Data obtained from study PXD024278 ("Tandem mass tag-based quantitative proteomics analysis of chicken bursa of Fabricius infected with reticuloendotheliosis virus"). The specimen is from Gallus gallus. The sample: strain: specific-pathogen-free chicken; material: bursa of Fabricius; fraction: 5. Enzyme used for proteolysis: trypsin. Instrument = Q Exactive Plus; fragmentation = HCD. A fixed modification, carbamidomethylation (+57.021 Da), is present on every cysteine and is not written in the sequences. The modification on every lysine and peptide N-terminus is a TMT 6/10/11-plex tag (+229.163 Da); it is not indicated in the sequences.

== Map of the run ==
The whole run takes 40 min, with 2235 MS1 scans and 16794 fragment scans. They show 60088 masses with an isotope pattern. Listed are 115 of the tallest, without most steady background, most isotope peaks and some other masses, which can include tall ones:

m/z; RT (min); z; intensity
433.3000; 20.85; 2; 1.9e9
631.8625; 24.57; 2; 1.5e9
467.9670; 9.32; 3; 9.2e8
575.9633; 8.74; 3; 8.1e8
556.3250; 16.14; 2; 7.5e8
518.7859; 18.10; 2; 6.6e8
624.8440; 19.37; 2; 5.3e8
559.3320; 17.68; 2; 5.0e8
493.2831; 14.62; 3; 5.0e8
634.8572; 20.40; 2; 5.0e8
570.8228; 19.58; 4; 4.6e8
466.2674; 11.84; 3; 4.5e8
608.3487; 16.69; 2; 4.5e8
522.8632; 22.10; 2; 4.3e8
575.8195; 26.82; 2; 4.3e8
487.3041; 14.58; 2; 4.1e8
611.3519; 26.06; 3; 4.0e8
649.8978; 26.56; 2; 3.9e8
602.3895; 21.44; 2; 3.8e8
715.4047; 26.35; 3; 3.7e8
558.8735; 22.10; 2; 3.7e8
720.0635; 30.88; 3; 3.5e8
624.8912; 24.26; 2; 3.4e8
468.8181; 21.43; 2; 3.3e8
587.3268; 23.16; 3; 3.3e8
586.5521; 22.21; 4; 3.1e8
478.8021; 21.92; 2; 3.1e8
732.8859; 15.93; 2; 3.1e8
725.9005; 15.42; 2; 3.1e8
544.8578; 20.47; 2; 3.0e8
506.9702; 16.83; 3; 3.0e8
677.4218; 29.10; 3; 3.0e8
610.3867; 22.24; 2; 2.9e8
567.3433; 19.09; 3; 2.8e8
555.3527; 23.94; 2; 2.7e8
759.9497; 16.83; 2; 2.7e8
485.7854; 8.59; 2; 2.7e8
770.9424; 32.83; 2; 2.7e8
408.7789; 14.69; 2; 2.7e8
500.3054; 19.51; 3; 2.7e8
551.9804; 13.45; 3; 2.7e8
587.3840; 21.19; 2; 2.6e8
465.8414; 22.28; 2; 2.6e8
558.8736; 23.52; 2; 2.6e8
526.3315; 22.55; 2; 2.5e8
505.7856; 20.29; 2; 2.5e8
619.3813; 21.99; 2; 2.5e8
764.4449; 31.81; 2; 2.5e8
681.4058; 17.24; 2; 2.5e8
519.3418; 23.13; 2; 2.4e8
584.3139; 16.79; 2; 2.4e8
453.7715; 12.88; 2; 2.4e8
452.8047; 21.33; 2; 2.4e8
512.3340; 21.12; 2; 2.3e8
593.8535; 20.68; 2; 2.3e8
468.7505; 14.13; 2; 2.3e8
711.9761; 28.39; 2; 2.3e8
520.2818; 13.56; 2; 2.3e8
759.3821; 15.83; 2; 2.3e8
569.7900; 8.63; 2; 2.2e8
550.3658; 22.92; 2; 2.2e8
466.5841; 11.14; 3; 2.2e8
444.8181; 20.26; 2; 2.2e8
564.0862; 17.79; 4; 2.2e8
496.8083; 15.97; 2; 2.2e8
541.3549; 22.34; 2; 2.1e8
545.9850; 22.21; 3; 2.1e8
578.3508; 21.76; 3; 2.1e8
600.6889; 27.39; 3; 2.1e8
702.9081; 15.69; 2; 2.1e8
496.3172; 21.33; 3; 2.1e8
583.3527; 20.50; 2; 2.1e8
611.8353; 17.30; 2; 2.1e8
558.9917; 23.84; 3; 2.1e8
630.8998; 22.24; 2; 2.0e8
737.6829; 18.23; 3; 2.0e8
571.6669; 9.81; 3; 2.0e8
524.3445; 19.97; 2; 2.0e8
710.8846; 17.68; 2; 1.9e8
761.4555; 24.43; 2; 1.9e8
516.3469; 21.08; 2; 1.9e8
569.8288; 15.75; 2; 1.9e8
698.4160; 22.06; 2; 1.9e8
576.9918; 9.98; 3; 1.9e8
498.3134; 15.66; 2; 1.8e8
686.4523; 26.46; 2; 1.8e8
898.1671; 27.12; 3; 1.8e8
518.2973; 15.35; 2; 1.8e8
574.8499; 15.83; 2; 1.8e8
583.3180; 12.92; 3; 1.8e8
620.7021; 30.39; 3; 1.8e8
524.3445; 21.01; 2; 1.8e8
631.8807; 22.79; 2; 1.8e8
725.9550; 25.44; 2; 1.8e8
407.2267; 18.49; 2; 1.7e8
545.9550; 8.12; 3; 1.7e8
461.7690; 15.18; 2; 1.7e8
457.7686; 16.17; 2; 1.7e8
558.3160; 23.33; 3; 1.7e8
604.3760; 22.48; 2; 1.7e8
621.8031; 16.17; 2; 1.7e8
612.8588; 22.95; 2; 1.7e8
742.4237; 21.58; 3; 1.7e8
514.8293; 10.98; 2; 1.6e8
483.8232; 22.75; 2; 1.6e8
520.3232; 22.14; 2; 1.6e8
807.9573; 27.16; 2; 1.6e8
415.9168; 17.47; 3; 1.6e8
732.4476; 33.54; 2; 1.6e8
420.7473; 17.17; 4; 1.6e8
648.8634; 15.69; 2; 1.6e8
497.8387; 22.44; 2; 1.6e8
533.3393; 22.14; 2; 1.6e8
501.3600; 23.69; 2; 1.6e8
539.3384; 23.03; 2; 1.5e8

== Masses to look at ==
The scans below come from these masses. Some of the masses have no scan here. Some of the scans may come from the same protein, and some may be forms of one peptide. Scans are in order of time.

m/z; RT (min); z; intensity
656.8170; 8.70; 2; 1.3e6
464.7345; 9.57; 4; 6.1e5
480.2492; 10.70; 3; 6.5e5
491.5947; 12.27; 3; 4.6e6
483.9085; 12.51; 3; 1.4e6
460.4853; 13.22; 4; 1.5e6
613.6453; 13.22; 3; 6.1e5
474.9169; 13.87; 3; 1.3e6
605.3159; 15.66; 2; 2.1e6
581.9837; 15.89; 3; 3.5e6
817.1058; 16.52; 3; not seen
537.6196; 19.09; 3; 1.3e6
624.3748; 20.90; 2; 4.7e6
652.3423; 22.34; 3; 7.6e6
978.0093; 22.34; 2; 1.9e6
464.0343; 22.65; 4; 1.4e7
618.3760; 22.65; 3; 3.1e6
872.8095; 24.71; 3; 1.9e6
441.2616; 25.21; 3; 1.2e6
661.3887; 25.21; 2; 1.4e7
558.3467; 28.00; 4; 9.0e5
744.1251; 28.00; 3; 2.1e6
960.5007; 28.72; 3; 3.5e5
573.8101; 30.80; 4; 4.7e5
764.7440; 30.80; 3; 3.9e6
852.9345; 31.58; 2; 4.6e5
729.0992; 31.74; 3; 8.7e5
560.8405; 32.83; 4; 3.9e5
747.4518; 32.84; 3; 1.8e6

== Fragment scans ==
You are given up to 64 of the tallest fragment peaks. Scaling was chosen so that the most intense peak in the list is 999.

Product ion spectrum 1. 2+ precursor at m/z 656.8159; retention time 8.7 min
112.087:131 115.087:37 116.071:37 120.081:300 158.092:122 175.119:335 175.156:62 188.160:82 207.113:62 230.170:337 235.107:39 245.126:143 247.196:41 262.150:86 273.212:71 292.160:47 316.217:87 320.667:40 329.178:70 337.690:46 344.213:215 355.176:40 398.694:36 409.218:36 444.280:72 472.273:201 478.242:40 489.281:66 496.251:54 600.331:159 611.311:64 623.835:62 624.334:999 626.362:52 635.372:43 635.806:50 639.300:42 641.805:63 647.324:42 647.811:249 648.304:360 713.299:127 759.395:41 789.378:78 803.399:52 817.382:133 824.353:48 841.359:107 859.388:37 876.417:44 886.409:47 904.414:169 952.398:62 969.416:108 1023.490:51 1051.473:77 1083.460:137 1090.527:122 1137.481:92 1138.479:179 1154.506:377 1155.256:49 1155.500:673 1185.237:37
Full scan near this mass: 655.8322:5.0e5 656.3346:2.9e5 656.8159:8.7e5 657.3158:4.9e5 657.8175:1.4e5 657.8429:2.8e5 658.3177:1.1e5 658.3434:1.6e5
Peak labels: 175.12 is y1 | 262.15 is y2 | 409.22 is y3 | 496.25 is y4 | 713.30 is y6 | 841.36 is y7 | 969.42 is y8 | 344.21 is b1 | 472.27 is b2 | 600.33 is b3 | 817.38 is b5 | 904.41 is b6 | 1051.47 is b7 | 158.09 is y1-17 | 245.13 is y2-17 | 478.24 is y4-18 | 952.40 is y8-17 | 886.41 is b6-18 | 316.22 is a1 | 444.28 is a2 | 876.42 is a6 | 1023.49 is a7 | 647.81 is prec-18^2 | 648.30 is prec-17^2 | 207.11 is internal-SF-28 | 235.11 is internal-SF | 112.09 is imm R-17 | 120.08 is imm F | 230.17 is intact tag
Sequence: NQQGCSFSR
Confidence: secure, 99%
Protein: BCLAF1 and THRAP3 family member 3 (CXorf23, F1NKX9)

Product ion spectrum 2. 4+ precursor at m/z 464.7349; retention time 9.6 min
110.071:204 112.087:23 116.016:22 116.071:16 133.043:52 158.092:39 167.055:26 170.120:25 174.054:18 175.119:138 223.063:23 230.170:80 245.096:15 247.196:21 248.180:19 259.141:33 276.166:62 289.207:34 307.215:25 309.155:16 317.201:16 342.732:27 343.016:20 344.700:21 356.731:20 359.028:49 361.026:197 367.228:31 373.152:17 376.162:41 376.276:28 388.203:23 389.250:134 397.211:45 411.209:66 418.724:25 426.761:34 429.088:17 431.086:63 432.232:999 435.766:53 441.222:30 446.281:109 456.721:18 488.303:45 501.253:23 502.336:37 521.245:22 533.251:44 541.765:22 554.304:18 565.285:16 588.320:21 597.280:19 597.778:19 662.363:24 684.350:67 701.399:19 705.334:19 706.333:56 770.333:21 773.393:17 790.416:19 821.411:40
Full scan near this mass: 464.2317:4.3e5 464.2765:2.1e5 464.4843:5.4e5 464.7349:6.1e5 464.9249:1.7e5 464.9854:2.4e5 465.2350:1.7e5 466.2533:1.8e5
Peak labels: 175.12 is y1 | 276.17 is y2 | 389.25 is y3 | 502.34 is y4 | 662.36 is y5 | 790.42 is y6 | 367.23 is b1 | 684.35 is b4 | 821.41 is b5 | 411.21 is b5^2 | 533.25 is b7^2 | 597.28 is b8^2 | 158.09 is y1-17 | 259.14 is y2-17 | 773.39 is y6-17 | 373.15 is internal-PM[+15.9949]Q | 110.07 is imm H | 112.09 is imm R-17 | 133.04 is imm C(cam) | 230.17 is intact tag | 597.78 is b8^2 M+1
Sequence: HTTDHPM[+15.9949]QCILTR with an M+1 precursor
Confidence: probable, 90%
Other contenders: HTTDHP[+15.9949]MQCILTR with an M+1 precursor (outside chance, 5%)
These differ only in where the modification sits.
Protein: E3 ubiquitin-protein ligase KCMF1 (KCMF1, A0A8V0YDR9)

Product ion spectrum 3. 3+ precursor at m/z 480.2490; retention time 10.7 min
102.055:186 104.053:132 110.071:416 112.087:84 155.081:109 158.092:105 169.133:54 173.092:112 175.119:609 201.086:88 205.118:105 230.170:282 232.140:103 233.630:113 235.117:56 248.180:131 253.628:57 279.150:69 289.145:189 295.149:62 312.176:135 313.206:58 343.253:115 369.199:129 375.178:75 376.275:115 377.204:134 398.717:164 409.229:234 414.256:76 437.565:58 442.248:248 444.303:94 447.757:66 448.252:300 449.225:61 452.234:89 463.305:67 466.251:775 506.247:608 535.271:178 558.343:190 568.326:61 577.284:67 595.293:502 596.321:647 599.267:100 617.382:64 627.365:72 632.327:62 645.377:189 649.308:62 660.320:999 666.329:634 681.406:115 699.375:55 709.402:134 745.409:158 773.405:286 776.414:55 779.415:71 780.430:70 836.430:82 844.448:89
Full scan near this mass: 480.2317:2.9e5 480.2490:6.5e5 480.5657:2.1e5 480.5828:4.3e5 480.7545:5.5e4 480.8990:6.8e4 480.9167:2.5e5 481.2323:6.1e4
Peak labels: 175.12 is y1 | 312.18 is y2 | 409.23 is y3 | 205.12 is y3^2 | 466.25 is y4 | 233.63 is y4^2 | 595.29 is y5 | 666.33 is y6 | 779.42 is y7 | 836.43 is y8 | 377.20 is b1 | 506.25 is b2 | 660.32 is b4 | 773.41 is b5 | 844.45 is b6 | 158.09 is y1-17 | 295.15 is y2-17 | 449.23 is y4-17 | 577.28 is y5-18 | 289.15 is y5-18^2 | 649.31 is y6-17 | 442.25 is b2-64 | 596.32 is b4-64 | 709.40 is b5-64 | 632.33 is a4 | 745.41 is a5 | 155.08 is internal-PG | 173.09 is internal-AE-28 | 201.09 is internal-AE | 235.12 is internal-PH | 102.06 is imm E | 104.05 is imm M | 110.07 is imm H | 112.09 is imm R-17 | 230.17 is intact tag
Sequence: M[+15.9949]EPGLAEGPHR
Confidence: secure, 99%
Protein: MMS19 nucleotide excision repair protein (MMS19, A0A8V0ZLK5)

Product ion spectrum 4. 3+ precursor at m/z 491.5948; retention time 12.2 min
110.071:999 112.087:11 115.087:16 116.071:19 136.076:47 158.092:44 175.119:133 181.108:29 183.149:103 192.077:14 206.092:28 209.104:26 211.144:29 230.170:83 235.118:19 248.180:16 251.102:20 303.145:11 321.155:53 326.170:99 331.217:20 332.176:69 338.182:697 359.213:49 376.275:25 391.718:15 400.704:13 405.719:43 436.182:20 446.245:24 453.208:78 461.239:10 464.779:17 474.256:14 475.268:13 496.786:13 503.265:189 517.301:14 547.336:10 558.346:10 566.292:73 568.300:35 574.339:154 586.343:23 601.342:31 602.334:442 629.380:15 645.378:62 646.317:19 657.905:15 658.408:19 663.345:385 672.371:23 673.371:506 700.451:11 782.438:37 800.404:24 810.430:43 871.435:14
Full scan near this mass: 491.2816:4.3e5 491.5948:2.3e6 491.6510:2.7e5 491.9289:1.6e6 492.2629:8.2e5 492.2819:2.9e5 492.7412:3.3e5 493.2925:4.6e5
Peak labels: 175.12 is y1 | 338.18 is y2 | 453.21 is y3 | 566.29 is y4 | 663.35 is y5 | 332.18 is y5^2 | 800.40 is y6 | 400.70 is y6^2 | 871.44 is y7 | 359.21 is b1 | 446.25 is b2 | 503.27 is b3 | 602.33 is b4 | 673.37 is b5 | 810.43 is b6 | 405.72 is b6^2 | 568.30 is b9^2 | 158.09 is y1-17 | 321.16 is y2-17 | 436.18 is y3-17 | 646.32 is y5-17 | 331.22 is a1 | 475.27 is a3 | 574.34 is a4 | 645.38 is a5 | 782.44 is a6 | 181.11 is internal-AH-28 | 183.15 is internal-PI-28 | 209.10 is internal-AH | 211.14 is internal-PI | 235.12 is internal-HP | 326.17 is internal-PID | 110.07 is imm H | 112.09 is imm R-17 | 136.08 is imm Y | 230.17 is intact tag
Sequence: ESGVAHPIDYR
Confidence: secure, 99%
Protein: Vesicle amine transport 1 (VAT1, A0A8V0ZQV0)

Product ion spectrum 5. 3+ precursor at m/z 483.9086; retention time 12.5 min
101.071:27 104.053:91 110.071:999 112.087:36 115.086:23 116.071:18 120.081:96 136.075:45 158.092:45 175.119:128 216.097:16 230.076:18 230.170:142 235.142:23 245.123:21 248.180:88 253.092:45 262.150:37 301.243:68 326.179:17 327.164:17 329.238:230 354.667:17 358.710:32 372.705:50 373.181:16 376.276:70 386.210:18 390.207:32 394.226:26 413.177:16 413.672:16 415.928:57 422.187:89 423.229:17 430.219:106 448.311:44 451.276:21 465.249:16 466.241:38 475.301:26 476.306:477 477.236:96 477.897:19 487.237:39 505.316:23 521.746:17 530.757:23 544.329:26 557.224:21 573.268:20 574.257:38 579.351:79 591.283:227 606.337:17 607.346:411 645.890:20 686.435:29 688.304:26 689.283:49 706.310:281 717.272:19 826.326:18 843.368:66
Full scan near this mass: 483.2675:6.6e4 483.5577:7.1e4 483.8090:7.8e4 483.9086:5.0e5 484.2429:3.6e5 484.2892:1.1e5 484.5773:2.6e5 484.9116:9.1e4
Peak labels: 175.12 is y1 | 262.15 is y2 | 390.21 is y3 | 477.24 is y4 | 591.28 is y5 | 706.31 is y6 | 843.37 is y7 | 422.19 is y7^2 | 329.24 is b1 | 476.31 is b2 | 607.35 is b3 | 372.71 is b4^2 | 430.22 is b5^2 | 487.24 is b6^2 | 530.76 is b7^2 | 158.09 is y1-17 | 245.12 is y2-17 | 373.18 is y3-17 | 573.27 is y5-18 | 574.26 is y5-17 | 688.30 is y6-18 | 689.28 is y6-17 | 413.67 is y7-17^2 | 521.75 is b7-18^2 | 301.24 is a1 | 448.31 is a2 | 579.35 is a3 | 216.10 is internal-SQ | 230.08 is internal-DN | 253.09 is internal-HD | 101.07 is imm Q | 104.05 is imm M | 110.07 is imm H | 112.09 is imm R-17 | 120.08 is imm F | 230.17 is intact tag
Sequence: VFMHDNSQSR
Confidence: secure, 99%
Protein: Serine/threonine-protein kinase TOR (MTOR, F1NUX4)

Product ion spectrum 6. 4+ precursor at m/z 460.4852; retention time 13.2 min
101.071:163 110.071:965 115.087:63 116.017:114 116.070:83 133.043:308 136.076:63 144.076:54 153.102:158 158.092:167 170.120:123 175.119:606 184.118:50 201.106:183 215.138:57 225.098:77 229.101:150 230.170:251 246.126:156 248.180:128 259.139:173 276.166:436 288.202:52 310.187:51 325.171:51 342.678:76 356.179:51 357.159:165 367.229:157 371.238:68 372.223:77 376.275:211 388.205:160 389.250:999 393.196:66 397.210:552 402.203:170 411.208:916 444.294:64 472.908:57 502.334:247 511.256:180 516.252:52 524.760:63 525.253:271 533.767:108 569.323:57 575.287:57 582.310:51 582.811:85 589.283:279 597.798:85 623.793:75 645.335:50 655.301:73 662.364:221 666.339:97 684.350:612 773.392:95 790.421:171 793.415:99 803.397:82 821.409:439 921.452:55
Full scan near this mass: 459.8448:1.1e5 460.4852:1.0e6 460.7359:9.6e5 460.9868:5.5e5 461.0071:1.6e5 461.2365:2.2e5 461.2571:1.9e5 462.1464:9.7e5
Peak labels: 175.12 is y1 | 276.17 is y2 | 389.25 is y3 | 502.33 is y4 | 662.36 is y5 | 790.42 is y6 | 367.23 is b1 | 184.12 is b1^2 | 569.32 is b3 | 684.35 is b4 | 342.68 is b4^2 | 821.41 is b5 | 411.21 is b5^2 | 525.25 is b7^2 | 589.28 is b8^2 | 393.20 is b8^3 | 158.09 is y1-17 | 259.14 is y2-17 | 371.24 is y3-18 | 372.22 is y3-17 | 645.34 is y5-17 | 773.39 is y6-17 | 666.34 is b4-18 | 803.40 is b5-18 | 402.20 is b5-18^2 | 516.25 is b7-18^2 | 793.42 is a5 | 201.11 is internal-PM-28 | 215.14 is internal-LT | 229.10 is internal-PM | 357.16 is internal-PMQ | 101.07 is imm Q | 110.07 is imm H | 133.04 is imm C(cam) | 230.17 is intact tag
Sequence: HTTDHPMQCILTR
Confidence: secure, 99%
Protein: E3 ubiquitin-protein ligase KCMF1 (KCMF1, A0A8V0YDR9)

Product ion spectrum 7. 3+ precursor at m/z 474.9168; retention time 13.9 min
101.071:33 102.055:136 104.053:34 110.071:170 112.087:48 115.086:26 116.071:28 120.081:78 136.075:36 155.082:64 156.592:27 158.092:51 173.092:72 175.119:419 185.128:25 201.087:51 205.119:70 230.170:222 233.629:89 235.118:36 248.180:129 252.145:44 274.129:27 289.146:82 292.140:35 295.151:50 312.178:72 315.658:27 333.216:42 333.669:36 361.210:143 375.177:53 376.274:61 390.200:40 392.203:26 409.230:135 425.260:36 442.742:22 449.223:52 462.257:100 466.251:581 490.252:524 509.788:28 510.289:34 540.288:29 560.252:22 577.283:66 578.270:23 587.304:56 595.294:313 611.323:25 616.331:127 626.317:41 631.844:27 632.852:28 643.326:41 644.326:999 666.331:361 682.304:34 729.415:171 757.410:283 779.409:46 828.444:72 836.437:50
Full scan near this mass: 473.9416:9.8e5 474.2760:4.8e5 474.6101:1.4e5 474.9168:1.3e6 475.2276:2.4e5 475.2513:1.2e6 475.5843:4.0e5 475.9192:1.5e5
Relative to scan 3, the neutral mass is about 16.00 Da lighter. Recurring here: that scan's y3, y3^2, y4, y4^2, y5, y6, y7 and y8. Moved by the same mass: scan 3's b1 to 361.21, b2 to 490.25, b4 to 644.33, b5 to 757.41, b6 to 828.44.
Peak labels: 175.12 is y1 | 312.18 is y2 | 156.59 is y2^2 | 409.23 is y3 | 205.12 is y3^2 | 466.25 is y4 | 233.63 is y4^2 | 595.29 is y5 | 666.33 is y6 | 333.67 is y6^2 | 779.41 is y7 | 836.44 is y8 | 361.21 is b1 | 490.25 is b2 | 587.30 is b3 | 644.33 is b4 | 757.41 is b5 | 828.44 is b6 | 158.09 is y1-17 | 295.15 is y2-17 | 392.20 is y3-17 | 449.22 is y4-17 | 577.28 is y5-18 | 578.27 is y5-17 | 289.15 is y5-18^2 | 626.32 is b4-18 | 333.22 is a1 | 462.26 is a2 | 616.33 is a4 | 729.42 is a5 | 155.08 is internal-PG | 173.09 is internal-AE-28 | 185.13 is internal-LA | 201.09 is internal-AE | 235.12 is internal-PH | 292.14 is internal-GPH | 102.06 is imm E | 104.05 is imm M | 110.07 is imm H | 112.09 is imm R-17 | 230.17 is intact tag
Sequence: MEPGLAEGPHR
Confidence: secure, 99%
Protein: MMS19 nucleotide excision repair protein (MMS19, A0A8V0ZLK5)

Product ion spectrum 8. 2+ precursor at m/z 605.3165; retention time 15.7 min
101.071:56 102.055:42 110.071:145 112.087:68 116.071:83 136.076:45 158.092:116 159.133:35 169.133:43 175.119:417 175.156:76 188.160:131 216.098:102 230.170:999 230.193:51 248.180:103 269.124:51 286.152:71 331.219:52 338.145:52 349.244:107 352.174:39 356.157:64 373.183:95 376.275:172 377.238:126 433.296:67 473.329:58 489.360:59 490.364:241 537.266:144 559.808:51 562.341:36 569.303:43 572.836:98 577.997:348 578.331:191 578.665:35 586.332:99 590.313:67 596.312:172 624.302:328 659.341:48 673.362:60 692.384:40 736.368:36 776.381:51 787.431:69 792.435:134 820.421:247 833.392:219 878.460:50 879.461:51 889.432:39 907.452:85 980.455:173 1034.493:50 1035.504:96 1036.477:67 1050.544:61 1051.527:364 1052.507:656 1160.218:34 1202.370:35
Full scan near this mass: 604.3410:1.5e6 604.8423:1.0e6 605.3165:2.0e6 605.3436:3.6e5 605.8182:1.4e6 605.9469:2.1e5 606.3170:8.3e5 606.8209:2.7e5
Peak labels: 175.12 is y1 | 586.33 is y5 | 673.36 is y6 | 833.39 is y7 | 377.24 is b1 | 537.27 is b2 | 624.30 is b3 | 820.42 is b5 | 907.45 is b6 | 1035.50 is b7 | 158.09 is y1-17 | 286.15 is y2-17 | 373.18 is y3-17 | 569.30 is y5-17 | 349.24 is a1 | 879.46 is a6 | 596.31 is prec-18^2 | 101.07 is imm Q | 112.09 is imm R-17 | 230.17 is intact tag
Sequence: FCSPVSQR
Confidence: secure, 99%
Protein: ATP-dependent RNA helicase DHX29 (DHX29, A0A8V0YU49)

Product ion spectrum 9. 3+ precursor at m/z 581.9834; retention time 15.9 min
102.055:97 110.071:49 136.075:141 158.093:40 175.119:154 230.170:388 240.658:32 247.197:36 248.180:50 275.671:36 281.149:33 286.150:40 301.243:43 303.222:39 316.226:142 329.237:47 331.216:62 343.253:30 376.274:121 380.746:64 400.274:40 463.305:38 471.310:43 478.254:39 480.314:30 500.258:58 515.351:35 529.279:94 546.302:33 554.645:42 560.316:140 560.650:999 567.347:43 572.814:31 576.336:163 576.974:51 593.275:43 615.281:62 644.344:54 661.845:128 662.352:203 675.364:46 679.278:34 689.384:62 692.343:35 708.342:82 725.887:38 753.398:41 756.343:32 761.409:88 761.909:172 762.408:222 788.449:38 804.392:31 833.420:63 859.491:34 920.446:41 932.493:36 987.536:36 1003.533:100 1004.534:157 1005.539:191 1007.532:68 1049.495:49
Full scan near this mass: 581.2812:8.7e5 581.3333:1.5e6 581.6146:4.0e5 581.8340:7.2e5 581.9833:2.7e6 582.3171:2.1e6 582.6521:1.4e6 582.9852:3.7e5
Peak labels: 376.27 is y1 | 316.23 is y3^2 | 380.75 is y4^2 | 576.34 is y7^2 | 331.22 is b1 | 478.25 is b2 | 593.28 is b3 | 756.34 is b4 | 515.35 is y2-17 | 529.28 is b3-64 | 692.34 is b4-64 | 1049.50 is b7-64 | 303.22 is a1 | 560.65 is prec-64^3 | 102.06 is imm E | 136.08 is imm Y | 230.17 is intact tag
Sequence: TM[+15.9949]DYVEEVRK
Confidence: secure, 99%
Protein: Vesicle amine transport 1 (VAT1, A0A8V0ZQV0)

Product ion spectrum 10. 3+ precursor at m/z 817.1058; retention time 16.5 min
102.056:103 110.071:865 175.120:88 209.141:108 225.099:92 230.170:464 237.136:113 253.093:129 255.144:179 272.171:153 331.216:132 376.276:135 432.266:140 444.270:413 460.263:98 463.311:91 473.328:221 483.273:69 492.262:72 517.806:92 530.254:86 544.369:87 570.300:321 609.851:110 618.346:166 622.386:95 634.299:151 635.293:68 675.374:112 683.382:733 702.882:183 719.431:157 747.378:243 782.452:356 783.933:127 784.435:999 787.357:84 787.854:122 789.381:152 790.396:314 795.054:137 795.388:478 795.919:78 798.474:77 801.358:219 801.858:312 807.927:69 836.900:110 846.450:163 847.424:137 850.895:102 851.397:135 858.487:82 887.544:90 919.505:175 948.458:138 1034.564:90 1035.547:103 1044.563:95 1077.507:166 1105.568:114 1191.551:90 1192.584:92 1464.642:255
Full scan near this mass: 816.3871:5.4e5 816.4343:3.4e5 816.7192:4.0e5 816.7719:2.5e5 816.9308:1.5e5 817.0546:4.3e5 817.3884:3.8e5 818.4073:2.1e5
Peak labels: 376.28 is y1 | 473.33 is y2 | 544.37 is y3 | 858.49 is y7 | 1044.56 is y9 | 887.54 is b5 | 444.27 is b5^2 | 517.81 is b6^2 | 609.85 is b8^2 | 702.88 is b10^2 | 795.92 is b12^2 | 102.06 is imm E | 230.17 is intact tag
Sequence: KAGGDFPSAN[+0.9840]GEAGGEAPK with an M+1 precursor
Confidence: favoured, 80%
Protein: DnaJ heat shock protein family (Hsp40) member B12 (DNAJB12, A0A8V0ZII3), if the peptide is right

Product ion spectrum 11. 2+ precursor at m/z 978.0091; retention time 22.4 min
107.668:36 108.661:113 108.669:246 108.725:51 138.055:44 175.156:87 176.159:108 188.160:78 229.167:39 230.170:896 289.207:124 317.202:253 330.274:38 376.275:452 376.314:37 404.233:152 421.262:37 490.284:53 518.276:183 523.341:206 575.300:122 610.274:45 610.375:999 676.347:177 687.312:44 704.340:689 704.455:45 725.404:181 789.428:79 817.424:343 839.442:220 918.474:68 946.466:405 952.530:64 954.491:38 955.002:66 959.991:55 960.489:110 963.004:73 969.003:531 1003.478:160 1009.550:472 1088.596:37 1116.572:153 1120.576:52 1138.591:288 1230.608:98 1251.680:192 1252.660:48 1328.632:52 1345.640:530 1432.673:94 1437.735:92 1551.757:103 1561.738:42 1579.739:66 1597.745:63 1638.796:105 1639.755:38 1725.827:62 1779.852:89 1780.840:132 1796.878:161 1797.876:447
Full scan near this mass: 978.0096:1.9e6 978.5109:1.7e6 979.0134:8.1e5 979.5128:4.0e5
Peak labels: 376.28 is y1 | 523.34 is y2 | 610.38 is y3 | 725.40 is y4 | 839.44 is y5 | 952.53 is y6 | 1009.55 is y7 | 1138.59 is y8 | 1251.68 is y9 | 1437.74 is y11 | 1638.80 is y13 | 317.20 is b1 | 404.23 is b2 | 518.28 is b3 | 575.30 is b4 | 704.34 is b5 | 817.42 is b6 | 946.47 is b7 | 1003.48 is b8 | 1116.57 is b9 | 1230.61 is b10 | 1345.64 is b11 | 1432.67 is b12 | 1579.74 is b13 | 1120.58 is y8-18 | 687.31 is b5-17 | 1561.74 is b13-18 | 289.21 is a1 | 490.28 is a3 | 676.35 is a5 | 789.43 is a6 | 918.47 is a7 | 969.00 is prec-18^2 | 230.17 is intact tag
Sequence: SSNGEIEGLNDSFK
Confidence: secure, 99%
Protein: Acidic leucine-rich nuclear phosphoprotein 32 family member E (ANP32E, Q5F4A3)

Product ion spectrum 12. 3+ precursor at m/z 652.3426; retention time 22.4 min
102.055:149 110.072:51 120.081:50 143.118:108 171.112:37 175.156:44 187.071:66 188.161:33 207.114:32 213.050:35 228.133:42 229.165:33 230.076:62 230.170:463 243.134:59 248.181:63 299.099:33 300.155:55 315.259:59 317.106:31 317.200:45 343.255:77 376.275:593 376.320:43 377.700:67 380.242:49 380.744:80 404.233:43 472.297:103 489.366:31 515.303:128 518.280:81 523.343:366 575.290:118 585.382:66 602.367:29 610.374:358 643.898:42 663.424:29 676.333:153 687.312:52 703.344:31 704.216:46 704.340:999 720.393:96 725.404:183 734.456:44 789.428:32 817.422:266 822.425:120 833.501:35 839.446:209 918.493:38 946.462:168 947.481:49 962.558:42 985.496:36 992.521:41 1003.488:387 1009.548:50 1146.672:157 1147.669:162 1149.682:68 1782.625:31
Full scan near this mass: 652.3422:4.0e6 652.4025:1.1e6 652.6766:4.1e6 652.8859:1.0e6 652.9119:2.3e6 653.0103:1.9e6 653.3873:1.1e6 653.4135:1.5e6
The same neutral mass as scan 11, at another charge and at about the same time. Shared peaks include scan 11's b7, b8, y1, y2, y3, y4, y5 and y7.
Peak labels: 376.28 is y1 | 523.34 is y2 | 610.37 is y3 | 725.40 is y4 | 839.45 is y5 | 1009.55 is y7 | 317.20 is b1 | 404.23 is b2 | 518.28 is b3 | 704.34 is b5 | 817.42 is b6 | 946.46 is b7 | 1003.49 is b8 | 822.43 is y5-17 | 992.52 is y7-17 | 687.31 is b5-17 | 789.43 is a6 | 143.12 is internal-GL-28 | 171.11 is internal-GL | 187.07 is internal-GE | 228.13 is internal-LN | 230.08 is internal-ND | 243.13 is internal-EI | 299.10 is internal-NDS-18 | 300.16 is internal-GEI | 317.11 is internal-NDS | 102.06 is imm E | 120.08 is imm F | 230.17 is intact tag
Sequence: SSNGEIEGLNDSFK
Confidence: secure, 99%
Protein: Acidic leucine-rich nuclear phosphoprotein 32 family member E (ANP32E, Q5F4A3)

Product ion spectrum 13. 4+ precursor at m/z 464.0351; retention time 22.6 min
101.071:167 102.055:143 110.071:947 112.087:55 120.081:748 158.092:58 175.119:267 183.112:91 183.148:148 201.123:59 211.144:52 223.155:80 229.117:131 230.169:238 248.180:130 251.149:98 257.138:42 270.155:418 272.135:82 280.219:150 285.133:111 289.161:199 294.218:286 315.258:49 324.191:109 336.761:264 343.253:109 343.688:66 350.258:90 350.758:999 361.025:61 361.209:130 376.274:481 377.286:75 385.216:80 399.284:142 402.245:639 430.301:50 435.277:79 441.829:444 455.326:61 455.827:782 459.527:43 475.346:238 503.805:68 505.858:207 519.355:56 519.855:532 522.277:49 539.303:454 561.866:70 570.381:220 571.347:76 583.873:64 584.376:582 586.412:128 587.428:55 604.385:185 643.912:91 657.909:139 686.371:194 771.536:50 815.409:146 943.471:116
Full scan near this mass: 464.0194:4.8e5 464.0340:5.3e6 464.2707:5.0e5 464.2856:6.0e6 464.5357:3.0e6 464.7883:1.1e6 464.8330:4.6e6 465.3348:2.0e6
Peak labels: 175.12 is y1 | 289.16 is y2 | 402.25 is y3 | 539.30 is y4 | 270.16 is y4^2 | 686.37 is y5 | 343.69 is y5^2 | 815.41 is y6 | 943.47 is y7 | 587.43 is b1 | 294.22 is b1^2 | 350.76 is b2^2 | 399.28 is b3^2 | 455.83 is b4^2 | 519.86 is b5^2 | 584.38 is b6^2 | 657.91 is b7^2 | 158.09 is y1-17 | 272.14 is y2-17 | 522.28 is y4-17 | 459.53 is prec-18^4 | 183.15 is internal-LP-28 | 211.14 is internal-LP | 223.16 is internal-HL-28 | 251.15 is internal-HL | 257.14 is internal-FH-28 | 285.13 is internal-FH | 101.07 is imm Q | 102.06 is imm E | 110.07 is imm H | 112.09 is imm R-17 | 120.08 is imm F | 230.17 is intact tag
Sequence: KLPIQEFHLNR
Confidence: secure, 99%
Protein: Flap endonuclease 1 (FEN1, Q5ZLN4)

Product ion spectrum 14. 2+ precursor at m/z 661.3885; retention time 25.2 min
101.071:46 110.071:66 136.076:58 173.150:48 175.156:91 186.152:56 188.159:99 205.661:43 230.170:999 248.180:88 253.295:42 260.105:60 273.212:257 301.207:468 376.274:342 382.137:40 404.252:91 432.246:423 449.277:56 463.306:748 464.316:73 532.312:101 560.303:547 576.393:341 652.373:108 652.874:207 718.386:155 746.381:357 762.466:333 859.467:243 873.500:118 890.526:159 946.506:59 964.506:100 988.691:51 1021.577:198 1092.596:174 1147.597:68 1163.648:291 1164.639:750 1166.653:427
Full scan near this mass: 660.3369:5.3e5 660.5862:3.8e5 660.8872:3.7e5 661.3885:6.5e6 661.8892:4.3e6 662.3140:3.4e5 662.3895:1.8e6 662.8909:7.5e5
Peak labels: 376.27 is y1 | 463.31 is y2 | 576.39 is y3 | 762.47 is y4 | 890.53 is y5 | 301.21 is b1 | 432.25 is b2 | 560.30 is b3 | 746.38 is b4 | 859.47 is b5 | 946.51 is b6 | 873.50 is y5-17 | 273.21 is a1 | 404.25 is a2 | 532.31 is a3 | 718.39 is a4 | 652.87 is prec-17^2 | 260.11 is internal-MQ | 101.07 is imm Q | 230.17 is intact tag
Sequence: AMQWISK
Confidence: secure, 99%
Protein: ATP-dependent 6-phosphofructokinase (PFKP, A0A8V0XHN0)

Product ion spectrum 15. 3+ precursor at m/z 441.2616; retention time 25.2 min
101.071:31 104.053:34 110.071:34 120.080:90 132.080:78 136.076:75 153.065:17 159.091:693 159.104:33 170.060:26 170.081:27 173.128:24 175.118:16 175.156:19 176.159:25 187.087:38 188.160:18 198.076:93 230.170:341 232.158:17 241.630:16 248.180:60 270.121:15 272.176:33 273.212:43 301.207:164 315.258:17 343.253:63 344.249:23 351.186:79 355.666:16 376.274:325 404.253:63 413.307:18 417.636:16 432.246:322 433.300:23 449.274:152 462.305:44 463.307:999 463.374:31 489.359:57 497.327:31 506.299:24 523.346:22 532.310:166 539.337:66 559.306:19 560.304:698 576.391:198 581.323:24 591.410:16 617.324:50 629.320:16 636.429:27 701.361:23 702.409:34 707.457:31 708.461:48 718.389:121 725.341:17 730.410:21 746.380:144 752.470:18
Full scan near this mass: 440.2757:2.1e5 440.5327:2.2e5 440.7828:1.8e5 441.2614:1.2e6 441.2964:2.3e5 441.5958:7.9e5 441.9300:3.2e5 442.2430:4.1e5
The same neutral mass as scan 14, at another charge and at about the same time. Recurring here: scan 14's b1, b2, b3, b4, y1, y2 and y3.
Peak labels: 376.27 is y1 | 463.31 is y2 | 232.16 is y2^2 | 576.39 is y3 | 301.21 is b1 | 432.25 is b2 | 560.30 is b3 | 746.38 is b4 | 273.21 is a1 | 404.25 is a2 | 532.31 is a3 | 718.39 is a4 | 101.07 is imm Q | 104.05 is imm M | 159.09 is imm W | 230.17 is intact tag
Sequence: AMQWISK
Confidence: probable, 95%
Protein: ATP-dependent 6-phosphofructokinase (PFKP, A0A8V0XHN0)

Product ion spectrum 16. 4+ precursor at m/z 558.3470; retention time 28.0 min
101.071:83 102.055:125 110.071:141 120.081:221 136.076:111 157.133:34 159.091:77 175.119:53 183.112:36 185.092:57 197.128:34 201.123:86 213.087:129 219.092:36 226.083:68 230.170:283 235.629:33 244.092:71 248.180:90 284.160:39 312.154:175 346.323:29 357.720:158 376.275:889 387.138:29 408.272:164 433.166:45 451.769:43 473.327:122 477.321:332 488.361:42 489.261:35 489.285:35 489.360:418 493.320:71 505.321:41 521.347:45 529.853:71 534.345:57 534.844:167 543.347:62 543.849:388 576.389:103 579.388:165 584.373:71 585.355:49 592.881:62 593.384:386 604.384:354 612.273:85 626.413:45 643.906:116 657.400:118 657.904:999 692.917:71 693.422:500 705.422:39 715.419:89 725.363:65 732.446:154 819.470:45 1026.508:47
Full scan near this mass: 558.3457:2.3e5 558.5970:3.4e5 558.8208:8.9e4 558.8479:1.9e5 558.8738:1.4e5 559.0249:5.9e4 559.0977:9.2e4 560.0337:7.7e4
Peak labels: 376.28 is y1 | 489.36 is y2 | 604.38 is y3 | 732.45 is y4 | 408.27 is b3^2 | 493.32 is b5^2 | 543.85 is b6^2 | 593.38 is b7^2 | 657.90 is b8^2 | 693.42 is b9^2 | 715.42 is y4-17 | 534.84 is b6-18^2 | 584.37 is b7-18^2 | 183.11 is internal-TV-18 | 201.12 is internal-TV | 244.09 is internal-QN[+0.9840] | 101.07 is imm Q | 102.06 is imm E | 230.17 is intact tag
Sequence: IKDLGTVEALQN[+0.9840]LK
Confidence: probable, 90%
Protein: Acidic leucine-rich nuclear phosphoprotein 32 family member E (ANP32E, Q5F4A3)

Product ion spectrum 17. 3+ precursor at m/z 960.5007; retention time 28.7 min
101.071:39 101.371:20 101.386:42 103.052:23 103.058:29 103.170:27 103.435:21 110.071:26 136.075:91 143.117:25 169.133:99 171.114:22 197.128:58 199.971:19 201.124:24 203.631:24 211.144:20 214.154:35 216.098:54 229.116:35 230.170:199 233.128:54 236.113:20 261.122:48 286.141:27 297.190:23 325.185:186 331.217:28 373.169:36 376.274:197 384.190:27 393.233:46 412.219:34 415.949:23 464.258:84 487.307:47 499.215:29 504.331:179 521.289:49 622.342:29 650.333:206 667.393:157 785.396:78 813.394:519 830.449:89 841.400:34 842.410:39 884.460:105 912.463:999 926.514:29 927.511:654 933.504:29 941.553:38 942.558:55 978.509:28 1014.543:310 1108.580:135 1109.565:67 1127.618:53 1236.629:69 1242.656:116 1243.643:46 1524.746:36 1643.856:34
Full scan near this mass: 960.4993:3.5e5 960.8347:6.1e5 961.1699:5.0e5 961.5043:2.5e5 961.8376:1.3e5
Peak labels: 376.27 is y1 | 504.33 is y2 | 667.39 is y3 | 830.45 is y4 | 927.51 is y5 | 464.26 is y5^2 | 1014.54 is y6 | 1127.62 is y7 | 1242.66 is y8 | 1643.86 is y13 | 393.23 is b1 | 521.29 is b2 | 650.33 is b3 | 813.39 is b4 | 912.46 is b5 | 1108.58 is b7 | 1236.63 is b8 | 1524.75 is b12 | 487.31 is y2-17 | 622.34 is a3 | 785.40 is a4 | 143.12 is internal-GI-28 | 169.13 is internal-VP-28 | 171.11 is internal-GI | 197.13 is internal-VP | 201.12 is internal-LS | 216.10 is internal-QS | 229.12 is internal-ID | 233.13 is internal-PY-28 | 261.12 is internal-PY | 286.14 is internal-GID | 325.19 is internal-PVQ | 373.17 is internal-SGID | 412.22 is internal-PVQS | 101.07 is imm Q | 136.08 is imm Y | 230.17 is intact tag
Sequence: YQEYVPVQSGSGIDLSPYYQK
Confidence: secure, 99%
Protein: ATP-dependent RNA helicase DHX29 (DHX29, A0A8V0YU49)

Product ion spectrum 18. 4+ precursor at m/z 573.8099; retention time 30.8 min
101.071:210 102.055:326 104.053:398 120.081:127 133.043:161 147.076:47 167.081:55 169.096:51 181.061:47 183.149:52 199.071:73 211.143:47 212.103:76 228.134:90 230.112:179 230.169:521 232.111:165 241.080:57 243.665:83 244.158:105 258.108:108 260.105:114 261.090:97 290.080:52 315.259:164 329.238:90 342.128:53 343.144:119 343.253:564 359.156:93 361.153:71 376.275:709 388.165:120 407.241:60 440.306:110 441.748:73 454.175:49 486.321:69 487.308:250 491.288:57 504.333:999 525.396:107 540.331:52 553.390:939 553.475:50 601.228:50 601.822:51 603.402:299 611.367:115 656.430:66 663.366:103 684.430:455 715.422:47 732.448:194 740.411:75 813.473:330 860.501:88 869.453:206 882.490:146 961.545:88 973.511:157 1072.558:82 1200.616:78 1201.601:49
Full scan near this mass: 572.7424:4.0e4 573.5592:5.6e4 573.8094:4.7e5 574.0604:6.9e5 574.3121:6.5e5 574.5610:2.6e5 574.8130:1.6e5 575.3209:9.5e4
Peak labels: 376.28 is y1 | 504.33 is y2 | 603.40 is y3 | 732.45 is y4 | 860.50 is y5 | 961.55 is y6 | 343.25 is b1 | 440.31 is b2 | 553.39 is b3 | 684.43 is b4 | 813.47 is b5 | 973.51 is b6 | 486.32 is y2-18 | 487.31 is y2-17 | 244.16 is y2-17^2 | 715.42 is y4-17 | 601.82 is y8-18^2 | 315.26 is a1 | 525.40 is a3 | 183.15 is internal-PL-28 | 211.14 is internal-PL | 212.10 is internal-TQ-18 | 228.13 is internal-VQ | 230.11 is internal-TQ | 232.11 is internal-CV-28 | 258.11 is internal-QE | 260.11 is internal-CV | 261.09 is internal-ME | 290.08 is internal-EC | 343.14 is internal-QMT-18 | 359.16 is internal-TQE | 361.15 is internal-QMT | 388.17 is internal-CVQ | 101.07 is imm Q | 102.06 is imm E | 104.05 is imm M | 133.04 is imm C(cam) | 230.17 is intact tag
Sequence: LPLMECVQMTQEVQK
Confidence: secure, 99%
Protein: ATP-dependent 6-phosphofructokinase (PFKP, A0A8V0XHN0)

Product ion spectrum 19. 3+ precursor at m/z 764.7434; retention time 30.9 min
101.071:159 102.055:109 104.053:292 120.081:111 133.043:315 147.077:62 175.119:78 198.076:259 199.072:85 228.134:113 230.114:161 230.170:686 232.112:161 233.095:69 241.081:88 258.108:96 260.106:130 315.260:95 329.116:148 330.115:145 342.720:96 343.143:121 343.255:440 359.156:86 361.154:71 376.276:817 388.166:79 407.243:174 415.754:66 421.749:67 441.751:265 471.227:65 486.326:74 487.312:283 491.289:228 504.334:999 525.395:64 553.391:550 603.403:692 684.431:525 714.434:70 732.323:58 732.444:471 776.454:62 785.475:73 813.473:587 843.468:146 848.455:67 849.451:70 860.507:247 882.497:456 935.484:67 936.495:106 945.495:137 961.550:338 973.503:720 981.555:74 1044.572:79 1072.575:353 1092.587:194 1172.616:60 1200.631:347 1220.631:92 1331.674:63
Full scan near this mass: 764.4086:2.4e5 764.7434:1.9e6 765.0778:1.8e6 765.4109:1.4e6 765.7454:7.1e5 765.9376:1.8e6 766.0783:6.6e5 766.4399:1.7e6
Same neutral mass as scan 18, in a different charge state and at about the same time. Recurring here: scan 18's b5, b6, y1, y2, y3, y4, y5 and y6.
Peak labels: 376.28 is y1 | 504.33 is y2 | 603.40 is y3 | 732.44 is y4 | 860.51 is y5 | 961.55 is y6 | 1092.59 is y7 | 343.26 is b1 | 553.39 is b3 | 684.43 is b4 | 813.47 is b5 | 973.50 is b6 | 1072.58 is b7 | 1200.63 is b8 | 1331.67 is b9 | 486.33 is y2-18 | 487.31 is y2-17 | 714.43 is y4-18 | 421.75 is y5-18^2 | 315.26 is a1 | 525.40 is a3 | 785.48 is a5 | 1044.57 is a7 | 228.13 is internal-VQ | 230.11 is internal-TQ | 232.11 is internal-CV-28 | 233.10 is internal-MT | 258.11 is internal-QE | 260.11 is internal-CV | 343.14 is internal-QMT-18 | 359.16 is internal-TQE | 361.15 is internal-QMT | 388.17 is internal-CVQ | 471.23 is internal-PLME | 101.07 is imm Q | 102.06 is imm E | 104.05 is imm M | 133.04 is imm C(cam) | 230.17 is intact tag
Sequence: LPLMECVQMTQEVQK
Confidence: secure, 99%
Protein: ATP-dependent 6-phosphofructokinase (PFKP, A0A8V0XHN0)

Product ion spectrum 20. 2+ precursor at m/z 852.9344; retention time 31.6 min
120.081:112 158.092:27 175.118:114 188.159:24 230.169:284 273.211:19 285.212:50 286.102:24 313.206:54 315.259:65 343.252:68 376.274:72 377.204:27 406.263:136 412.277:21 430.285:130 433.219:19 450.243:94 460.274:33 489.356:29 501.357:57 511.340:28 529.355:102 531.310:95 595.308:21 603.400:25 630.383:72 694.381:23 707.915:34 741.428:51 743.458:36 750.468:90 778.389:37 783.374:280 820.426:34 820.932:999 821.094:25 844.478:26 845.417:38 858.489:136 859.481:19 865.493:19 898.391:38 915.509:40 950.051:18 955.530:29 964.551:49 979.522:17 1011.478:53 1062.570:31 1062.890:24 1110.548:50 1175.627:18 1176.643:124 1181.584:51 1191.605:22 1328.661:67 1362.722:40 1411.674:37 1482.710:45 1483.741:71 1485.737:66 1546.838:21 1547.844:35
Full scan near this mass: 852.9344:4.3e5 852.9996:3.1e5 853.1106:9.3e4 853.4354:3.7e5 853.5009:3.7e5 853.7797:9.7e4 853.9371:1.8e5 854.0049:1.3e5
Peak labels: 175.12 is y1 | 450.24 is y4 | 783.37 is y7 | 898.39 is y8 | 1011.48 is y9 | 1110.55 is y10 | 1181.58 is y11 | 1328.66 is y12 | 377.20 is b1 | 595.31 is b3 | 694.38 is b4 | 979.52 is b7 | 158.09 is y1-17 | 433.22 is y4-17 | 460.27 is b2-64 | 531.31 is b3-64 | 743.46 is b5-64 | 858.49 is b6-64 | 915.51 is b7-64 | 1062.57 is b8-64 | 820.93 is prec-64^2 | 120.08 is imm F | 230.17 is intact tag
Sequence: M[+15.9949]FAVIDGFEGFAR
Confidence: secure, 99%
Protein: ATP-dependent 6-phosphofructokinase (PFKP, A0A8V0XHN0)

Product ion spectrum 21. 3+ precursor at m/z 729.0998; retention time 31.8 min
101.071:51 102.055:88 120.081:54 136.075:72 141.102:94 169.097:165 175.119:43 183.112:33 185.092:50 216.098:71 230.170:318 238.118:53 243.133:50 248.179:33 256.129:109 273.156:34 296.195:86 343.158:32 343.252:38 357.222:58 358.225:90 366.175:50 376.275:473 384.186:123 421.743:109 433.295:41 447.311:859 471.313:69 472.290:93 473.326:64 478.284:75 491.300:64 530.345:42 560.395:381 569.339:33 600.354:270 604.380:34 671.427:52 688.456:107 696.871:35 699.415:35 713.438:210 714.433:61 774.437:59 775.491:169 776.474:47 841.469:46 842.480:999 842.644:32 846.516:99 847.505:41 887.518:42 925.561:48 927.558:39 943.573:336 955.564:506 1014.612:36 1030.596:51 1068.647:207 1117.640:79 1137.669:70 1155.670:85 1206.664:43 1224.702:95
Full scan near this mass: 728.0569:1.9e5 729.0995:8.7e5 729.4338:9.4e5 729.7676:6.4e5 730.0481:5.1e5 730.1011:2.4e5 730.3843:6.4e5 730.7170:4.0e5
Peak labels: 376.28 is y1 | 447.31 is y2 | 560.40 is y3 | 688.46 is y4 | 775.49 is y5 | 846.52 is y6 | 943.57 is y7 | 472.29 is y7^2 | 1030.60 is y8 | 1117.64 is y9 | 358.23 is b1 | 471.31 is b2 | 600.35 is b3 | 713.44 is b4 | 842.48 is b5 | 955.56 is b6 | 1068.65 is b7 | 1155.67 is b8 | 671.43 is y4-17 | 925.56 is y7-18 | 1137.67 is b8-18 | 1224.70 is b9-18 | 141.10 is internal-PA-28 | 169.10 is internal-PA | 185.09 is internal-SP | 216.10 is internal-SQ | 238.12 is internal-SPA-18 | 243.13 is internal-IE | 256.13 is internal-SPA | 343.16 is internal-SSPA | 384.19 is internal-PASQ | 101.07 is imm Q | 102.06 is imm E | 230.17 is intact tag
Sequence: QIELEILSSPASQIAK
Confidence: secure, 99%
Protein: Coilin (COIL, A0A8V1APB5)

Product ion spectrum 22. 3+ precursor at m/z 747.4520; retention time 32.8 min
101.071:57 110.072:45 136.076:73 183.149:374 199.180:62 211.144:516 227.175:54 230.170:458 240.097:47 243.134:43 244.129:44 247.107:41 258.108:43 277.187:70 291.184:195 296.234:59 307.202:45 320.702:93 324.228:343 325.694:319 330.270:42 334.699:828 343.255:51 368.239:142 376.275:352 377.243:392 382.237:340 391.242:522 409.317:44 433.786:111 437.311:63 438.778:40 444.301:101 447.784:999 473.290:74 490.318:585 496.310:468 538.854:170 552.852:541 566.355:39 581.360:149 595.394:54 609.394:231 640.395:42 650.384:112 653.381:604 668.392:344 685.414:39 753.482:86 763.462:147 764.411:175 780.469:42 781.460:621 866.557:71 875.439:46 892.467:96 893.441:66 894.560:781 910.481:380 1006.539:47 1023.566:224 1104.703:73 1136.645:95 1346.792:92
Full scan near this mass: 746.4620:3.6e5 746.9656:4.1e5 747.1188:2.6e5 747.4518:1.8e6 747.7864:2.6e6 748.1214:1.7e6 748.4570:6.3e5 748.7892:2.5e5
Peak labels: 376.28 is y1 | 490.32 is y2 | 653.38 is y3 | 910.48 is y5 | 1023.57 is y6 | 1136.65 is y7 | 1346.79 is y9 | 343.26 is b1 | 444.30 is b2 | 581.36 is b3 | 291.18 is b3^2 | 668.39 is b4 | 334.70 is b4^2 | 391.24 is b5^2 | 894.56 is b6 | 447.78 is b6^2 | 496.31 is b7^2 | 1104.70 is b8 | 552.85 is b8^2 | 609.39 is b9^2 | 473.29 is y2-17 | 764.41 is y4-17 | 892.47 is y5-18 | 1006.54 is y6-17 | 650.38 is b4-18 | 325.69 is b4-18^2 | 763.46 is b5-18 | 382.24 is b5-18^2 | 438.78 is b6-18^2 | 640.40 is a4 | 183.15 is internal-LP-28 | 199.18 is internal-IL-28 | 211.14 is internal-LP | 227.18 is internal-IL | 240.10 is internal-EQ-18 | 243.13 is internal-LE | 258.11 is internal-EQ | 324.23 is internal-ILP | 437.31 is internal-ILPL | 566.36 is internal-PLLLE | 101.07 is imm Q | 110.07 is imm H | 136.08 is imm Y | 230.17 is intact tag
Sequence: LTHSILPLLLEQYNK
Confidence: secure, 99%
Protein: MMS19 nucleotide excision repair protein (MMS19, A0A8V0ZLK5)

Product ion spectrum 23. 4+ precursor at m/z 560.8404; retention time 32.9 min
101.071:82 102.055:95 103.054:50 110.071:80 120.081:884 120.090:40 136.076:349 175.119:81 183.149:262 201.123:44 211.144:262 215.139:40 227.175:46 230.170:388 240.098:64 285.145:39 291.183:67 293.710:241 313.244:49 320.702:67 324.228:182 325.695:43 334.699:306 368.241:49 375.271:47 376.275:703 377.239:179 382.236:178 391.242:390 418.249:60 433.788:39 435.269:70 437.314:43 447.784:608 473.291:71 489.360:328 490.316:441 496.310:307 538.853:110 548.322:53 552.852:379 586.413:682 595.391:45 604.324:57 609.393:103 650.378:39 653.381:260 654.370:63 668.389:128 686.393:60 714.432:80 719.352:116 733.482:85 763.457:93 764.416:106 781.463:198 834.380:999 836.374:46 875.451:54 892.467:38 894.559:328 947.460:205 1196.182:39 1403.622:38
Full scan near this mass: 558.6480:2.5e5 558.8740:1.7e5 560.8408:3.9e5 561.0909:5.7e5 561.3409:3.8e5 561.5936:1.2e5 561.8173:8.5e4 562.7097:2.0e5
The same neutral mass as scan 22, at another charge and at about the same time. Recurring here: that scan's b6, b6^2, b7^2, b8^2, b9^2, y1, y2 and y3.
Peak labels: 376.28 is y1 | 490.32 is y2 | 653.38 is y3 | 291.18 is b3^2 | 668.39 is b4 | 334.70 is b4^2 | 391.24 is b5^2 | 894.56 is b6 | 447.78 is b6^2 | 496.31 is b7^2 | 552.85 is b8^2 | 609.39 is b9^2 | 473.29 is y2-17 | 764.42 is y4-17 | 892.47 is y5-18 | 650.38 is b4-18 | 325.70 is b4-18^2 | 763.46 is b5-18 | 382.24 is b5-18^2 | 183.15 is internal-LP-28 | 201.12 is internal-SI | 211.14 is internal-LP | 227.18 is internal-IL | 324.23 is internal-ILP | 437.31 is internal-ILPL | 101.07 is imm Q | 102.06 is imm E | 110.07 is imm H | 136.08 is imm Y | 230.17 is intact tag
Sequence: LTHSILPLLLEQYNK
Confidence: secure, 99%
Protein: MMS19 nucleotide excision repair protein (MMS19, A0A8V0ZLK5)

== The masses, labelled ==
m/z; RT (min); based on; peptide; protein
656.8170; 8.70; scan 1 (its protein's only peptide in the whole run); NQQGCSFSR; CXorf23 (rests on one peptide)
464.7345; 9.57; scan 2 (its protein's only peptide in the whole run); HTTDHPM[+15.9949]QCILTR with an M+1 precursor (site uncertain); KCMF1 (rests on one peptide)
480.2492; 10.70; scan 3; M[+15.9949]EPGLAEGPHR; MMS19
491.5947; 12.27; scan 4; ESGVAHPIDYR; VAT1
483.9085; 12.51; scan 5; VFMHDNSQSR; MTOR
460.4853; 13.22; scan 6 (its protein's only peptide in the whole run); HTTDHPMQCILTR; KCMF1 (rests on one peptide)
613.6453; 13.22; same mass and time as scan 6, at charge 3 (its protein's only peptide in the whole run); HTTDHPMQCILTR; KCMF1 (rests on one peptide)
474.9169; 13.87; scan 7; MEPGLAEGPHR; MMS19
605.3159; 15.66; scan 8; FCSPVSQR; DHX29
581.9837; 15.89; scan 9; TM[+15.9949]DYVEEVRK; VAT1
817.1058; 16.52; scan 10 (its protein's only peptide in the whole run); KAGGDFPSAN[+0.9840]GEAGGEAPK with an M+1 precursor (uncertain); DNAJB12, if the peptide is right (rests on one peptide)
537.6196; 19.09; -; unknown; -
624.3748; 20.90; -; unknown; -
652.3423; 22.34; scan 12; SSNGEIEGLNDSFK; ANP32E
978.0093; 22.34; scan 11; SSNGEIEGLNDSFK; ANP32E
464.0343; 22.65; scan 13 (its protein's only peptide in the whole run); KLPIQEFHLNR; FEN1 (rests on one peptide)
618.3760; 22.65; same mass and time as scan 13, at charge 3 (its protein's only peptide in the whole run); KLPIQEFHLNR; FEN1 (rests on one peptide)
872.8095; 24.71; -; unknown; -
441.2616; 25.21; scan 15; AMQWISK; PFKP
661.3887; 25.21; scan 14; AMQWISK; PFKP
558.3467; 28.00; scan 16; IKDLGTVEALQN[+0.9840]LK; ANP32E
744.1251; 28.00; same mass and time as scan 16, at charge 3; IKDLGTVEALQN[+0.9840]LK; ANP32E
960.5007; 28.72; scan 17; YQEYVPVQSGSGIDLSPYYQK; DHX29
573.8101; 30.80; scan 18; LPLMECVQMTQEVQK; PFKP
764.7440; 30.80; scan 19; LPLMECVQMTQEVQK; PFKP
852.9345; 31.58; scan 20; M[+15.9949]FAVIDGFEGFAR; PFKP
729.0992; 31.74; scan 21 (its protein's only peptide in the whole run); QIELEILSSPASQIAK; COIL (rests on one peptide)
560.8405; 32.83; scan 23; LTHSILPLLLEQYNK; MMS19
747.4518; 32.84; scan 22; LTHSILPLLLEQYNK; MMS19

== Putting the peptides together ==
- Scans 3, 7, 22 and 23: 2 peptides of MMS19 nucleotide excision repair protein (MMS19, A0A8V0ZLK5). These scans cover residues 381-395 and 777-787 of its 997 residues.
- Scans 4 and 9: 2 peptides of Vesicle amine transport 1 (VAT1, A0A8V0ZQV0). These scans cover residues 214-234 of its 353 residues.
- Scans 8 and 17: 2 peptides of ATP-dependent RNA helicase DHX29 (DHX29, A0A8V0YU49). These scans cover residues 196-203 and 809-829 of its 1372 residues.
- Scans 11, 12 and 16: 2 peptides of Acidic leucine-rich nuclear phosphoprotein 32 family member E (ANP32E, Q5F4A3). These scans cover residues 29-42 and 100-113 of its 256 residues.
- Scans 14, 15, 18, 19 and 20: 3 peptides of ATP-dependent 6-phosphofructokinase (PFKP, A0A8V0XHN0). These scans cover residues 346-360, 434-446 and 735-741 of its 835 residues.